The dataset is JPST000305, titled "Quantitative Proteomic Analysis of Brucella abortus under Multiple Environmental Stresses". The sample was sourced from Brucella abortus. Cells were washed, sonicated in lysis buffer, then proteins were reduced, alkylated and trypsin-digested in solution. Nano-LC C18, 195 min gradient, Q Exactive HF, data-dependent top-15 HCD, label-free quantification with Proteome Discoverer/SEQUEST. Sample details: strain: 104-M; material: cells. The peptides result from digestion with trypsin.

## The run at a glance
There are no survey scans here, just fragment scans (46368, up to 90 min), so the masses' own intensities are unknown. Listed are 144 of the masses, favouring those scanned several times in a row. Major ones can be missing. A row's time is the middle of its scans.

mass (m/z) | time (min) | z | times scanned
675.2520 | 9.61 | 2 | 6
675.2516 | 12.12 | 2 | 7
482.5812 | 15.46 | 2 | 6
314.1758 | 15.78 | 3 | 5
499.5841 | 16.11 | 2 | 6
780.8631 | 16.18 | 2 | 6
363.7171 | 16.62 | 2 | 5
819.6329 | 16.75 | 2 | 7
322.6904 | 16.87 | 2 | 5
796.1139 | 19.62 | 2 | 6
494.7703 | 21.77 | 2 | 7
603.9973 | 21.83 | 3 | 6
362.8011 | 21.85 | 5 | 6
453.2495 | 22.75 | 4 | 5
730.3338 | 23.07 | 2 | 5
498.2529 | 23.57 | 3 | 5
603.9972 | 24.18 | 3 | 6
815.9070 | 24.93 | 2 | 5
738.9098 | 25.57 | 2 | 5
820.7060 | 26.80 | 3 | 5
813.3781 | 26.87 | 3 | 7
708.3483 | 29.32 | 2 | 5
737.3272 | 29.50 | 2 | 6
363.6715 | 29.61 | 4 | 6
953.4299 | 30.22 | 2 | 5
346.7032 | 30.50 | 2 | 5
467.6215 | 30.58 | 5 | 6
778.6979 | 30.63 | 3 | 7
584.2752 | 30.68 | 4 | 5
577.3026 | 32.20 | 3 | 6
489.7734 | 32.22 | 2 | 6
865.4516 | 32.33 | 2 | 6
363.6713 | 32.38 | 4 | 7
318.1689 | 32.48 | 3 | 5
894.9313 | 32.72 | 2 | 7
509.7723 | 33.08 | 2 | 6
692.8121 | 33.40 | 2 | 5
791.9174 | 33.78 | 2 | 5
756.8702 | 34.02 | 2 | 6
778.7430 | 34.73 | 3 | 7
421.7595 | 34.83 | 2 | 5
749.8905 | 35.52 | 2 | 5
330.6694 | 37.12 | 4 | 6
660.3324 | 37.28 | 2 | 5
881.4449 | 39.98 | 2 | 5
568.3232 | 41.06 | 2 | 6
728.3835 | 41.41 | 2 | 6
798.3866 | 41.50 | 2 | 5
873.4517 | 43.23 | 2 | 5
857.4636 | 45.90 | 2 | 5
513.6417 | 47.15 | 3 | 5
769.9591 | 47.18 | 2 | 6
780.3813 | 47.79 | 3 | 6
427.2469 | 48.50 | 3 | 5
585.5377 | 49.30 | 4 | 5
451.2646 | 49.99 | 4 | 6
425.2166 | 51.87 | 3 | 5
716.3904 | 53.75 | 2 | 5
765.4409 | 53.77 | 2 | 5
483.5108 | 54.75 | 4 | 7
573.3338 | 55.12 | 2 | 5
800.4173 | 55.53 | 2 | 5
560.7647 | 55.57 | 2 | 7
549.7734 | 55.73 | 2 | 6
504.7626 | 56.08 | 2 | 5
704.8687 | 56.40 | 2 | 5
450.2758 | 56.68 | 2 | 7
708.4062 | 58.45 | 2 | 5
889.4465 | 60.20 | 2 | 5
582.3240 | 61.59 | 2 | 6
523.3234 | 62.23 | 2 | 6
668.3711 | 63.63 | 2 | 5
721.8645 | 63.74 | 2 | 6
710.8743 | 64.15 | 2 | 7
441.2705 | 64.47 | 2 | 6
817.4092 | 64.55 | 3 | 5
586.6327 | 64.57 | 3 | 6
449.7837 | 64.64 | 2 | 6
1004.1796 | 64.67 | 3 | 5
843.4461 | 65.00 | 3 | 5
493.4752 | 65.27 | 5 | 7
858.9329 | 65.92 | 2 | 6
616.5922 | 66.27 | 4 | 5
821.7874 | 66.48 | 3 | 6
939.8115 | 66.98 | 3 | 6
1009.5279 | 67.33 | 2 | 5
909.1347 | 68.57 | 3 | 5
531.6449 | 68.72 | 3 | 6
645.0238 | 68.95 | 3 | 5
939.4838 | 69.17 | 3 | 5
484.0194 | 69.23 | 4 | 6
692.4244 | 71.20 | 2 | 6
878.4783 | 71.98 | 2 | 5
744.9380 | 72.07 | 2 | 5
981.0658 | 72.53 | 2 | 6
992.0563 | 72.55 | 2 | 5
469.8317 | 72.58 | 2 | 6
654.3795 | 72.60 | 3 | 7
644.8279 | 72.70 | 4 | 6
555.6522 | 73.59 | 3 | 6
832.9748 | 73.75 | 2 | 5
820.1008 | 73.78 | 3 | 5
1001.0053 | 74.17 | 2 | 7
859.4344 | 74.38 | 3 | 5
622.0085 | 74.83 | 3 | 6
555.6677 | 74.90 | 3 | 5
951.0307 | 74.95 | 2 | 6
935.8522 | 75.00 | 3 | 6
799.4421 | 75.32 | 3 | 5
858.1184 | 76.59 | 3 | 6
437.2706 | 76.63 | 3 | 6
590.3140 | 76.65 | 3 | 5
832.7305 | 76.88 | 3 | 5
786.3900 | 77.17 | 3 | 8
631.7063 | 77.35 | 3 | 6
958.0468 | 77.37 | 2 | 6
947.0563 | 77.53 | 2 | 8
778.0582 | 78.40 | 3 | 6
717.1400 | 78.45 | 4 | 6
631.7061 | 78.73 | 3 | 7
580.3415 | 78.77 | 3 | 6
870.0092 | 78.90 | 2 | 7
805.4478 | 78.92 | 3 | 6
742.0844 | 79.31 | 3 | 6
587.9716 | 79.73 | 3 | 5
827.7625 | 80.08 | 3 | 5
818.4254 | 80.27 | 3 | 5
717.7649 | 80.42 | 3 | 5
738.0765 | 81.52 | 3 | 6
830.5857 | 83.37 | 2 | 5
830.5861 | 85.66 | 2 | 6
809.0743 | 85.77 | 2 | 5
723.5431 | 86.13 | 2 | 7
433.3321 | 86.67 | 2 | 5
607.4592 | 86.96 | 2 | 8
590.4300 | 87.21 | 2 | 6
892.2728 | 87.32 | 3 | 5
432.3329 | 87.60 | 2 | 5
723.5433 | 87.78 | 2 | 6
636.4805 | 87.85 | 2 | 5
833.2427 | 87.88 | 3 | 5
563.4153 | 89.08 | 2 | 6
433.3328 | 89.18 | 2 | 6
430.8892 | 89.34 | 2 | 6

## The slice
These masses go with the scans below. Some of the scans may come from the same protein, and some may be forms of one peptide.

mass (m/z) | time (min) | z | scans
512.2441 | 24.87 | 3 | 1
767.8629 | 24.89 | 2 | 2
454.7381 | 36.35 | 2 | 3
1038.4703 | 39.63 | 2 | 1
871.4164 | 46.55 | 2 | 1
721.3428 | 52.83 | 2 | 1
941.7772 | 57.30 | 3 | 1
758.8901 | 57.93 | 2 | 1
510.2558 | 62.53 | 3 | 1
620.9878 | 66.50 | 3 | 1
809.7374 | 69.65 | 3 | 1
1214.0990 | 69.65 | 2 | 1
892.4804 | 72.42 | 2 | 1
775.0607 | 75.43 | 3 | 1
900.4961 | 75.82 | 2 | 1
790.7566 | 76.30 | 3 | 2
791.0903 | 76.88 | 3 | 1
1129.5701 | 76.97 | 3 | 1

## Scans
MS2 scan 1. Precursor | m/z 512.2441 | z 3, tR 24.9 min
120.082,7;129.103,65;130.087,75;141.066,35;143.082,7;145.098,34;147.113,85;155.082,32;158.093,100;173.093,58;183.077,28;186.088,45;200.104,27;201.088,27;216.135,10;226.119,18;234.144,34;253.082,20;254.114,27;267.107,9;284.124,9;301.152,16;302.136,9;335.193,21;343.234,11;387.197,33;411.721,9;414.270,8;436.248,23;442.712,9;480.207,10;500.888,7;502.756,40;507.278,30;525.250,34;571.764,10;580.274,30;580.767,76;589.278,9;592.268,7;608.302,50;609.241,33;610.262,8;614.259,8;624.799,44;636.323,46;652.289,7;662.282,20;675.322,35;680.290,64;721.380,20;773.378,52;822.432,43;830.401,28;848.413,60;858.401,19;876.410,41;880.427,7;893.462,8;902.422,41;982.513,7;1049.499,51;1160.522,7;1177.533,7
Possible peptides:
- NATAQFEHEATTSK [near certain, 99%]
Source protein: Fe-S cluster assembly protein SufB (BruAb1_0940, Q57DI0)
Ions assigned: 120.082 (imm(F)), 129.103 (y1-H2O), 130.087 (y1-NH3), 145.098 (internal-AT-CO), 147.113 (y1), 155.082 (internal-AT-H2O), 158.093 (a2), 173.093 (internal-AT), 183.077 (internal-EA-H2O), 186.088 (b2), 200.104 (internal-AQ), 201.088 (internal-EA), 216.135 (y2-H2O), 234.144 (y2), 267.107 (internal-EH), 284.124 (internal-EAT-H2O), 301.152 (internal-TAQ), 302.136 (internal-EAT), 335.193 (y3), 387.197 (y7^2+), 436.248 (y4), 442.712 (y8-H2O^2+), 507.278 (y5), 525.250 (y9^2+), 580.274 (y10-H2O^2+), 580.767 (y10-NH3^2+), 589.278 (y10^2+), 624.799 (y11^2+), 636.323 (y6), 675.322 (y12^2+), 773.378 (y7), 902.422 (y8), 1049.499 (y9), 1160.522 (y10-NH3), 1177.533 (y10)

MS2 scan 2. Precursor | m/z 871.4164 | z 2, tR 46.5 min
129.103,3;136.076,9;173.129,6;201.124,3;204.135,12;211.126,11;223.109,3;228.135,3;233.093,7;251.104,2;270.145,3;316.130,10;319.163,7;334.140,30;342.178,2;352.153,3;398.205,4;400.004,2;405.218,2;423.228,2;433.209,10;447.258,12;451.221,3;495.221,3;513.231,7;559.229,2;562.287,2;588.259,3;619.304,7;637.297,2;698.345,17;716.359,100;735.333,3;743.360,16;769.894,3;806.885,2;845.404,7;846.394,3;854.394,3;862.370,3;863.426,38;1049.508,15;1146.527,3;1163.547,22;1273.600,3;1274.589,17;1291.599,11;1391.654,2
Possible peptides:
- YSTVQNWFPGDKDGK [near certain, 99%]
Source protein: Fe-S cluster assembly protein SufB (BruAb1_0940, Q57DI0)
Ions assigned: 129.103 (y1-H2O), 136.076 (imm(Y)), 173.129 (internal-TV-CO), 201.124 (internal-TV), 204.135 (y2), 223.109 (a2), 228.135 (internal-VQ), 233.093 (b2-H2O), 251.104 (b2), 319.163 (y3), 334.140 (b3-H2O), 342.178 (internal-VQN), 352.153 (b3), 398.205 (internal-PGDK), 423.228 (a4), 433.209 (b4-H2O), 447.258 (y4), 451.221 (b4), 513.231 (internal-PGDKD), 562.287 (y5), 619.304 (y6), 637.297 (y11-H2O^2+), 698.345 (y7-H2O), 716.359 (y7), 845.404 (y8-H2O), 846.394 (y8-NH3), 862.370 (b7-NH3), 863.426 (y8), 1049.508 (y9), 1146.527 (y10-NH3), 1163.547 (y10), 1273.600 (y11-H2O), 1274.589 (y11-NH3), 1291.599 (y11)

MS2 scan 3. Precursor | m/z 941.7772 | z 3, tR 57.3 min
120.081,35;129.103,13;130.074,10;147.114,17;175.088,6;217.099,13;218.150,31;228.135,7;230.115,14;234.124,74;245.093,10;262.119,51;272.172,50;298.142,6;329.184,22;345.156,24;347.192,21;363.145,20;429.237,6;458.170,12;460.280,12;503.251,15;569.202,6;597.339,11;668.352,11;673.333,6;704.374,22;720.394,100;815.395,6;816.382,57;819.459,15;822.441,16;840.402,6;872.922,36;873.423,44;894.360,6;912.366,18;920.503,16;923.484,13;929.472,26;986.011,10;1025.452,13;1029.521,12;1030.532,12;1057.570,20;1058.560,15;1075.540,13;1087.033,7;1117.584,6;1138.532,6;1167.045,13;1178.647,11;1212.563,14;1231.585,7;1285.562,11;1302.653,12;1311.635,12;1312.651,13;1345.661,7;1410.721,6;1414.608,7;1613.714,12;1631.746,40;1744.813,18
Possible peptides:
- NFTQC(+57.02)DSLLIGNDC(+57.02)GAHTVPYIEAK [near certain, 99%]
Source protein: Fe-S cluster assembly protein SufB (BruAb1_0940, Q57DI0)
Ions assigned: 120.081 (imm(F)), 129.103 (y1-H2O), 147.114 (y1), 218.150 (y2), 230.115 (internal-TQ), 234.124 (a2), 245.093 (b2-NH3), 262.119 (b2), 329.184 (y3-H2O), 345.156 (b3-H2O), 347.192 (y3), 429.237 (internal-DSLL), 460.280 (y4), 503.251 (internal-PYIE), 673.333 (y12^2+), 720.394 (y6), 816.382 (y15^2+), 819.459 (y7), 872.922 (y16^2+), 873.423 (y16^2+ iso1), 920.503 (y8), 929.472 (y17^2+), 986.011 (y18^2+), 1029.521 (y19^2+), 1057.570 (y9), 1087.033 (y20^2+), 1167.045 (y21^2+), 1231.585 (b11-H2O), 1345.661 (y12), 1613.714 (y15-H2O), 1631.746 (y15), 1744.813 (y16)

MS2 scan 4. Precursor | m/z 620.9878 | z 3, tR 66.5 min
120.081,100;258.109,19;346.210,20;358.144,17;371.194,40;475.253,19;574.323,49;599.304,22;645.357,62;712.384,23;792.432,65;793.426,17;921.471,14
Possible peptides:
- EVIQELPMEFAVEAQK [near certain, 99%]
Source protein: Fe-S cluster assembly protein SufB (BruAb1_0940, Q57DI0)
Ions assigned: 120.081 (imm(F)), 258.109 (internal-QE), 346.210 (y3), 358.144 (internal-PME), 371.194 (internal-IQE), 475.253 (y4), 574.323 (y5), 599.304 (b5), 645.357 (y6), 712.384 (b6), 792.432 (y7), 921.471 (y8)

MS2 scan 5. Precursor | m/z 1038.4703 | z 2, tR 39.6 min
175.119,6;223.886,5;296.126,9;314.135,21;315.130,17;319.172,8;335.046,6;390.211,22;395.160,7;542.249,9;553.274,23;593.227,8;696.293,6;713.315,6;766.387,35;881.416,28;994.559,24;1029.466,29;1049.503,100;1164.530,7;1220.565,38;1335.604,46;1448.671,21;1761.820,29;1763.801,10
Possible peptides:
- QGEPSEIDGNPADNVYASGR [near certain, 99%]
Source protein: Fe-S cluster assembly protein SufB (BruAb1_0940, Q57DI0)
Ions assigned: 175.119 (y1), 296.126 (internal-EPS-H2O), 314.135 (internal-EPS), 315.130 (b3), 319.172 (y3), 390.211 (y4), 395.160 (b4-NH3), 542.249 (internal-PSEID), 553.274 (y5), 766.387 (y7), 881.416 (y8), 1029.466 (precursor-H2O^2+), 1049.503 (y10), 1220.565 (y12), 1335.604 (y13), 1448.671 (y14), 1761.820 (y17)

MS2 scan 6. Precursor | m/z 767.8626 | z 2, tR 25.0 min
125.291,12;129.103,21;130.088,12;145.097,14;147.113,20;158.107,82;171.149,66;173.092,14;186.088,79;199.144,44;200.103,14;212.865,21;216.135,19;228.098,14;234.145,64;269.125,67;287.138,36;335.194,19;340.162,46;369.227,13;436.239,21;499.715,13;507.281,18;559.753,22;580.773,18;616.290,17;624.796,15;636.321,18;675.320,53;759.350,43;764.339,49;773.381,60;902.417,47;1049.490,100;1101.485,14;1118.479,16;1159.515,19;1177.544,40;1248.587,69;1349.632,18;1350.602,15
The same neutral mass as scan 1, in a different charge state and at about the same time. Recurring here: scan 1's y5, y6, y7, y8, y9, y10, y11^2+ and y12^2+.
Possible peptides:
- NATAQFEHEATTSK [near certain, 99%]
Source protein: Fe-S cluster assembly protein SufB (BruAb1_0940, Q57DI0)
Ions assigned: 129.103 (y1-H2O), 130.088 (y1-NH3), 145.097 (internal-AT-CO), 147.113 (y1), 173.092 (internal-AT), 186.088 (b2), 200.103 (internal-AQ), 216.135 (y2-H2O), 234.145 (y2), 269.125 (b3-H2O), 287.138 (b3), 335.194 (y3), 340.162 (b4-H2O), 436.239 (y4), 507.281 (y5), 580.773 (y10-NH3^2+), 616.290 (y11-NH3^2+), 624.796 (y11^2+), 636.321 (y6), 675.320 (y12^2+), 759.350 (precursor-NH3^2+), 773.381 (y7), 902.417 (y8), 1049.490 (y9), 1177.544 (y10), 1248.587 (y11), 1349.632 (y12)

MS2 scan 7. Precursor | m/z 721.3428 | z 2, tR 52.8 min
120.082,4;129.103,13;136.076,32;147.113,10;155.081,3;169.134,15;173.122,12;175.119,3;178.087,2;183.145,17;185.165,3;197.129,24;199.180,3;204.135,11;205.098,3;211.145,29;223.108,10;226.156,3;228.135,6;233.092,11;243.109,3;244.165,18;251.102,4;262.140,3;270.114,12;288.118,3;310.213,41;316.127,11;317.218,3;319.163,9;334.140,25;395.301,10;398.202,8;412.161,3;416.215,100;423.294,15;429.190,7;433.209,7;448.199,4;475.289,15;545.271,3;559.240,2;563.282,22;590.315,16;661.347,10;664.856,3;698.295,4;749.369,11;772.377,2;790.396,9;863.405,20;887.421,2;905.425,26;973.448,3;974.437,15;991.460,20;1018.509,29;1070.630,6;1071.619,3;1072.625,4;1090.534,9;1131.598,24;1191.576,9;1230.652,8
Compared with scan 2, this peptide measures about 300.15 Da lighter. Shared peaks include that scan's b2. Moved by the same mass: scan 2's y4 to 147.113 (y1 here), y5 to 262.140 (y2 here), y6 to 319.163 (y3 here), y7 to 416.215 (y4 here), y8 to 563.282 (y5 here).
Possible peptides:
- YSTVQNWFPGDK [near certain, 99%]
Source protein: Fe-S cluster assembly protein SufB (BruAb1_0940, Q57DI0)
Ions assigned: 120.082 (imm(F)), 129.103 (y1-H2O), 136.076 (imm(Y)), 147.113 (y1), 155.081 (internal-PG), 223.108 (a2), 228.135 (internal-VQ), 233.092 (b2-H2O), 243.109 (internal-QN), 251.102 (b2), 262.140 (y2), 319.163 (y3), 334.140 (b3-H2O), 398.202 (y4-H2O), 416.215 (y4), 429.190 (internal-QNW), 433.209 (b4-H2O), 448.199 (internal-NWF), 545.271 (y5-H2O), 563.282 (y5), 749.369 (y6), 863.405 (y7), 973.448 (y8-H2O), 974.437 (y8-NH3), 991.460 (y8), 1090.534 (y9), 1191.576 (y10)

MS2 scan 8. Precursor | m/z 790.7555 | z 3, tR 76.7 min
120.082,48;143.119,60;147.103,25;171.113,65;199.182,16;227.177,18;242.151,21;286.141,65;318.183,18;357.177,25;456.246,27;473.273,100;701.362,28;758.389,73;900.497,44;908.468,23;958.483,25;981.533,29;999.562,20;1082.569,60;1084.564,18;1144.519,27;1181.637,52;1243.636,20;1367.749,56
Possible peptides:
- VAVDAVFDSVSVVTTFKEELSK [very likely, 90%]
Source protein: Fe-S cluster assembly protein SufB (BruAb1_0940, Q57DI0)
Ions assigned: 120.082 (imm(F)), 143.119 (a2), 171.113 (b2), 286.141 (internal-AVD), 318.183 (internal-AVF), 357.177 (internal-AVDA), 456.246 (b5), 908.468 (y16^2+), 981.533 (y8), 1082.569 (y9), 1181.637 (y10), 1367.749 (y12)

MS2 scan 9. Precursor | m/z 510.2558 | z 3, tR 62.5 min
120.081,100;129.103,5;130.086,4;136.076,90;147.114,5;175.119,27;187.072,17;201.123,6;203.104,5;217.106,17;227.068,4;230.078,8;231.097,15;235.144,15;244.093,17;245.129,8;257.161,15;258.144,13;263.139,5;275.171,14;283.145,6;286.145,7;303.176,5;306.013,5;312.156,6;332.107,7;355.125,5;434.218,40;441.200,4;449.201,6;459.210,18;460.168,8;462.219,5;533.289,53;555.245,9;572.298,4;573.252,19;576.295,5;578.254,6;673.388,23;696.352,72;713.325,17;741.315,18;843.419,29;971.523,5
Possible peptides:
- ISEDQLFYVMQR [near certain, 99%]
Source protein: Fe-S cluster assembly protein SufB (BruAb1_0940, Q57DI0)
Ions assigned: 120.081 (imm(F)), 136.076 (imm(Y)), 175.119 (y1), 201.123 (b2), 235.144 (internal-YV-CO), 244.093 (internal-DQ), 263.139 (internal-YV), 303.176 (y2), 312.156 (b3-H2O), 332.107 (internal-SED), 434.218 (y3), 460.168 (internal-SEDQ), 533.289 (y4), 555.245 (b5-H2O), 573.252 (b5), 696.352 (y5), 843.419 (y6)

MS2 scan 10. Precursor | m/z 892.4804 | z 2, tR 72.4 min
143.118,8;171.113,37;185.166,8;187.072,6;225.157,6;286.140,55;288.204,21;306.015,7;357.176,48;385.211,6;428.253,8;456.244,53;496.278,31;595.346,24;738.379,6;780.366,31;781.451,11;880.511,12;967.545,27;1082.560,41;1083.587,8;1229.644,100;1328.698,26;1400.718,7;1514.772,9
Relative to scan 8, the neutral mass is about 586.30 Da lighter. Recurring here: scan 8's b2 and b5. Moved by the same mass: that scan's y9 to 496.278 (y4 here), y10 to 595.346 (y5 here), y12 to 781.451 (y7 here).
Possible peptides:
- VAVDAVFDSVSVVTTFK [near certain, 99%]
Source protein: Fe-S cluster assembly protein SufB (BruAb1_0940, Q57DI0)
Ions assigned: 143.118 (a2), 171.113 (b2), 187.072 (internal-DA), 286.140 (internal-AVD), 357.176 (internal-AVDA), 385.211 (b4), 428.253 (a5), 456.244 (b5), 496.278 (y4), 595.346 (y5), 781.451 (y7), 880.511 (y8), 967.545 (y9), 1082.560 (y10), 1229.644 (y11), 1328.698 (y12), 1514.772 (y14)

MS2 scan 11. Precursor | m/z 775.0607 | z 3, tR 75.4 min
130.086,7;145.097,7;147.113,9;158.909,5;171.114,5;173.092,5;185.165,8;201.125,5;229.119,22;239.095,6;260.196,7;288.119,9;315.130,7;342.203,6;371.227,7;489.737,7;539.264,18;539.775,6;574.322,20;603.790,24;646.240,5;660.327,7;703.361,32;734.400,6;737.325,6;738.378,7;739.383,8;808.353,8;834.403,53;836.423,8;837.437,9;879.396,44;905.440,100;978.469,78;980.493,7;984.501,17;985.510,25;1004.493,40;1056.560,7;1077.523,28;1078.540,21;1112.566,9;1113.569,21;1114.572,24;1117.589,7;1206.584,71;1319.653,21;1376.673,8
Possible peptides:
- DENQLHAAVVELVAMENAEIK [near certain, 99%]
Source protein: Fe-S cluster assembly protein SufB (BruAb1_0940, Q57DI0)
Ions assigned: 130.086 (y1-NH3), 147.113 (y1), 171.114 (internal-AV), 201.125 (internal-VE-CO), 229.119 (internal-VE), 260.196 (y2), 315.130 (internal-ENA), 342.203 (internal-VEL), 371.227 (y3-H2O), 489.737 (b9^2+), 539.264 (b10^2+), 574.322 (y5), 603.790 (b11^2+), 660.327 (b12^2+), 703.361 (y6), 737.325 (b6), 808.353 (b7), 834.403 (y7), 879.396 (b8), 905.440 (y8), 978.469 (b9), 1004.493 (y9), 1077.523 (b10), 1117.589 (y10), 1206.584 (b11), 1319.653 (b12)

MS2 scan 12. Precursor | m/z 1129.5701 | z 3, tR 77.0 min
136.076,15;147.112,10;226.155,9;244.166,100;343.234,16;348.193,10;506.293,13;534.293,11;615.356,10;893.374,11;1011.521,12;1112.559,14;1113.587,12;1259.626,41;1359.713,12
Possible peptides:
- YLASVVPVSDNYYATLNSAVFTDGSFVYVPK [very likely, 90%]
Source protein: Fe-S cluster assembly protein SufB (BruAb1_0940, Q57DI0)
Ions assigned: 136.076 (imm(Y)), 147.112 (y1), 226.155 (y2-H2O), 244.166 (y2), 343.234 (y3), 348.193 (b3), 506.293 (y4), 534.293 (b5), 615.356 (b6-H2O), 1011.521 (y9), 1112.559 (y10), 1259.626 (y11)

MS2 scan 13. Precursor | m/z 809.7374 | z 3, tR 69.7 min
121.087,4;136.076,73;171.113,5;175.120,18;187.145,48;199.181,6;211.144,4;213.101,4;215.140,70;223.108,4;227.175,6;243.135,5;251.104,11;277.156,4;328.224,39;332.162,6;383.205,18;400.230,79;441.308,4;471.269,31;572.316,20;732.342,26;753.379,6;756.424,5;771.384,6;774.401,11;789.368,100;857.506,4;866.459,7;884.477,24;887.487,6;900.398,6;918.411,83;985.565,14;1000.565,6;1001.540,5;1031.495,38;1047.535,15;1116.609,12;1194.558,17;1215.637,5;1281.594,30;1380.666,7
Possible peptides:
- TLIIADEGAYVSYLEGC(+57.02)TAPQR [near certain, 99%]
Source protein: Fe-S cluster assembly protein SufB (BruAb1_0940, Q57DI0)
Ions assigned: 136.076 (imm(Y)), 175.120 (y1), 187.145 (a2), 199.181 (internal-LI-CO), 215.140 (b2), 223.108 (internal-SY-CO), 227.175 (internal-LI), 243.135 (internal-LE), 251.104 (internal-SY), 277.156 (internal-YL), 328.224 (b3), 383.205 (y3-NH3), 400.230 (y3), 441.308 (b4), 471.269 (y4), 572.316 (y5), 732.342 (y6), 756.424 (b7), 789.368 (y7), 866.459 (b9-H2O), 884.477 (b9), 900.398 (y8-H2O), 918.411 (y8), 1031.495 (y9), 1047.535 (b10), 1194.558 (y10), 1215.637 (b12-H2O), 1281.594 (y11), 1380.666 (y12)

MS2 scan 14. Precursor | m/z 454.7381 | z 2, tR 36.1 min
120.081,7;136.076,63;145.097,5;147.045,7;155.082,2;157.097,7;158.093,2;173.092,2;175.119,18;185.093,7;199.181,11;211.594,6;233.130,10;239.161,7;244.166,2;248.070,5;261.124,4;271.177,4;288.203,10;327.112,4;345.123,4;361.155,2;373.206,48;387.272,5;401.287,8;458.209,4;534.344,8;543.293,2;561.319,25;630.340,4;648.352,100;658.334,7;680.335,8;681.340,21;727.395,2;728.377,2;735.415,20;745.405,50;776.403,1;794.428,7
Possible peptides:
- YPSC(+57.02)ILR [near certain, 99%]
Source protein: Fe-S cluster assembly protein SufB (BruAb1_0940, Q57DI0)
Ions assigned: 136.076 (imm(Y)), 157.097 (internal-PS-CO), 158.093 (y1-NH3), 175.119 (y1), 185.093 (internal-PS), 233.130 (a2), 248.070 (internal-SC(+57.02)), 261.124 (b2), 271.177 (y2-NH3), 288.203 (y2), 327.112 (internal-PSC(+57.02)-H2O), 345.123 (internal-PSC(+57.02)), 361.155 (internal-SC(+57.02)I), 373.206 (y6^2+), 401.287 (y3), 458.209 (internal-PSC(+57.02)I), 561.319 (y4), 630.340 (y5-H2O), 648.352 (y5), 727.395 (y6-H2O), 728.377 (y6-NH3), 745.405 (y6)

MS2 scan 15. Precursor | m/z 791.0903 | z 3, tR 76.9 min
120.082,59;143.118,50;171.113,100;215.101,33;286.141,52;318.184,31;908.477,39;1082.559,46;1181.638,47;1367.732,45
Possible peptides:
- VAVDAVFDSVSVVTTFKEELSK as its M+1 isotope [toss-up, 60%]
Source protein: Fe-S cluster assembly protein SufB (BruAb1_0940, Q57DI0), if the peptide is right
Ions assigned: 120.082 (imm(F)), 143.118 (a2), 171.113 (b2), 215.101 (internal-VD), 286.141 (internal-AVD), 908.477 (y16^2+), 1082.559 (y9), 1181.638 (y10), 1367.732 (y12)

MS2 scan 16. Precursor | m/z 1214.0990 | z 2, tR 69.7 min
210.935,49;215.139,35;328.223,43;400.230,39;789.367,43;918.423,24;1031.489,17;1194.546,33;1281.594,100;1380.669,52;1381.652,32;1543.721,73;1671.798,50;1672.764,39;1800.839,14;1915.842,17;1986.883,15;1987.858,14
Same neutral mass as scan 13, at another charge and at about the same time. Recurring here: scan 13's b3, y3, y7, y8, y9, y10, y11 and y12.
Possible peptides:
- TLIIADEGAYVSYLEGC(+57.02)TAPQR [near certain, 99%]
Source protein: Fe-S cluster assembly protein SufB (BruAb1_0940, Q57DI0)
Ions assigned: 215.139 (b2), 328.223 (b3), 400.230 (y3), 789.367 (y7), 918.423 (y8), 1031.489 (y9), 1194.546 (y10), 1281.594 (y11), 1380.669 (y12), 1543.721 (y13), 1671.798 (y15), 1800.839 (y16), 1915.842 (y17), 1986.883 (y18)

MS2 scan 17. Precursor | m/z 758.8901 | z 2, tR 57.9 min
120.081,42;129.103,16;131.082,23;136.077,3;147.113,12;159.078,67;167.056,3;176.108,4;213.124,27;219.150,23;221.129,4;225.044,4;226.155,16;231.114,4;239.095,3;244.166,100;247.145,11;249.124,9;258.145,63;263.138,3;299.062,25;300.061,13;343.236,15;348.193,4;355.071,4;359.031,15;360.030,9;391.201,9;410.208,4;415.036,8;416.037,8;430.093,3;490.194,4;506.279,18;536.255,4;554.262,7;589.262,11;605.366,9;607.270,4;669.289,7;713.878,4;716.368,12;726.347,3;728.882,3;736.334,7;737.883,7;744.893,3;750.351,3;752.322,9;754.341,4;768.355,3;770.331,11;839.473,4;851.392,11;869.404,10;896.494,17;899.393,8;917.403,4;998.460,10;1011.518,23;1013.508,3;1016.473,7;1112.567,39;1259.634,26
Compared with scan 12, the neutral mass is about 1869.92 Da lighter. Recurring here: scan 12's y1, y2, y3, y9, y10 and y11.
Possible peptides:
- SAVFTDGSFVYVPK [near certain, 99%]
Source protein: Fe-S cluster assembly protein SufB (BruAb1_0940, Q57DI0)
Ions assigned: 120.081 (imm(F)), 129.103 (y1-H2O), 131.082 (a2), 136.077 (imm(Y)), 147.113 (y1), 159.078 (b2), 219.150 (internal-VF-CO), 221.129 (internal-FT-CO), 226.155 (y2-H2O), 231.114 (internal-FT-H2O), 244.166 (y2), 247.145 (internal-VF), 249.124 (internal-FT), 258.145 (b3), 263.138 (internal-VY), 343.236 (y3), 348.193 (internal-VFT), 391.201 (internal-GSFV), 410.208 (internal-FVY), 605.366 (y5), 839.473 (y7), 896.494 (y8), 1011.518 (y9), 1112.567 (y10), 1259.634 (y11)

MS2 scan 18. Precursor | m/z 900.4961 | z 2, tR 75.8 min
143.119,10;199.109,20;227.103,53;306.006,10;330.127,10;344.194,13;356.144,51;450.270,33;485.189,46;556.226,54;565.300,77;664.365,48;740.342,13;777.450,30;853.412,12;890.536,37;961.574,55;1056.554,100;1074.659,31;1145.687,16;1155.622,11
Possible peptides:
- GIPEEEAIALIVN(+0.98)GFVK [near certain, 99%]
Source protein: Fe-S cluster assembly protein SufB (BruAb1_0940, Q57DI0)
Ions assigned: 143.119 (a2), 199.109 (internal-PE-CO), 227.103 (internal-PE), 330.127 (internal-EEA), 356.144 (internal-PEE), 450.270 (y4), 485.189 (internal-PEEE), 556.226 (internal-PEEEA), 565.300 (y5), 664.365 (y6), 777.450 (y7), 890.536 (y8), 961.574 (y9), 1074.659 (y10), 1145.687 (y11)

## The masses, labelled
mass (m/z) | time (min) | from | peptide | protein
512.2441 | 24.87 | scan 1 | NATAQFEHEATTSK | Fe-S cluster assembly protein SufB (Q57DI0)
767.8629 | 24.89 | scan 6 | NATAQFEHEATTSK | Fe-S cluster assembly protein SufB (Q57DI0)
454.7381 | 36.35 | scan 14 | YPSC(+57.02)ILR | Fe-S cluster assembly protein SufB (Q57DI0)
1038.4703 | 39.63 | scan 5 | QGEPSEIDGNPADNVYASGR | Fe-S cluster assembly protein SufB (Q57DI0)
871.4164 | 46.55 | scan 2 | YSTVQNWFPGDKDGK | Fe-S cluster assembly protein SufB (Q57DI0)
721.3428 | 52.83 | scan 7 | YSTVQNWFPGDK | Fe-S cluster assembly protein SufB (Q57DI0)
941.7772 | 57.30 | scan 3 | NFTQC(+57.02)DSLLIGNDC(+57.02)GAHTVPYIEAK | Fe-S cluster assembly protein SufB (Q57DI0)
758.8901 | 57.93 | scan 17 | SAVFTDGSFVYVPK | Fe-S cluster assembly protein SufB (Q57DI0)
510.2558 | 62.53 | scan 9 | ISEDQLFYVMQR | Fe-S cluster assembly protein SufB (Q57DI0)
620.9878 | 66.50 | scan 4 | EVIQELPMEFAVEAQK | Fe-S cluster assembly protein SufB (Q57DI0)
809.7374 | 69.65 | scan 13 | TLIIADEGAYVSYLEGC(+57.02)TAPQR | Fe-S cluster assembly protein SufB (Q57DI0)
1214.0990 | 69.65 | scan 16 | TLIIADEGAYVSYLEGC(+57.02)TAPQR | Fe-S cluster assembly protein SufB (Q57DI0)
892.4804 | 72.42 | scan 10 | VAVDAVFDSVSVVTTFK | Fe-S cluster assembly protein SufB (Q57DI0)
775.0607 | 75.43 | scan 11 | DENQLHAAVVELVAMENAEIK | Fe-S cluster assembly protein SufB (Q57DI0)
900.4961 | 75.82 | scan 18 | GIPEEEAIALIVN(+0.98)GFVK | Fe-S cluster assembly protein SufB (Q57DI0)
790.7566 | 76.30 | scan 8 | VAVDAVFDSVSVVTTFKEELSK | Fe-S cluster assembly protein SufB (Q57DI0)
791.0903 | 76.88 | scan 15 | VAVDAVFDSVSVVTTFKEELSK as its M+1 isotope (uncertain) | Fe-S cluster assembly protein SufB (Q57DI0), if the peptide is right
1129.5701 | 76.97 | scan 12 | YLASVVPVSDNYYATLNSAVFTDGSFVYVPK | Fe-S cluster assembly protein SufB (Q57DI0)

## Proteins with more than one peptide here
- Scans 1, 2, 3, 4, 5, 6, 7, 8, 9, 10, 11, 12, 13, 14, 16, 17 and 18: 15 peptides of Fe-S cluster assembly protein SufB (BruAb1_0940, Q57DI0). These scans cover residues 131-172, 194-224, 249-306, 341-347 and 413-496 of its 507 residues. Scan 15 may belong here too.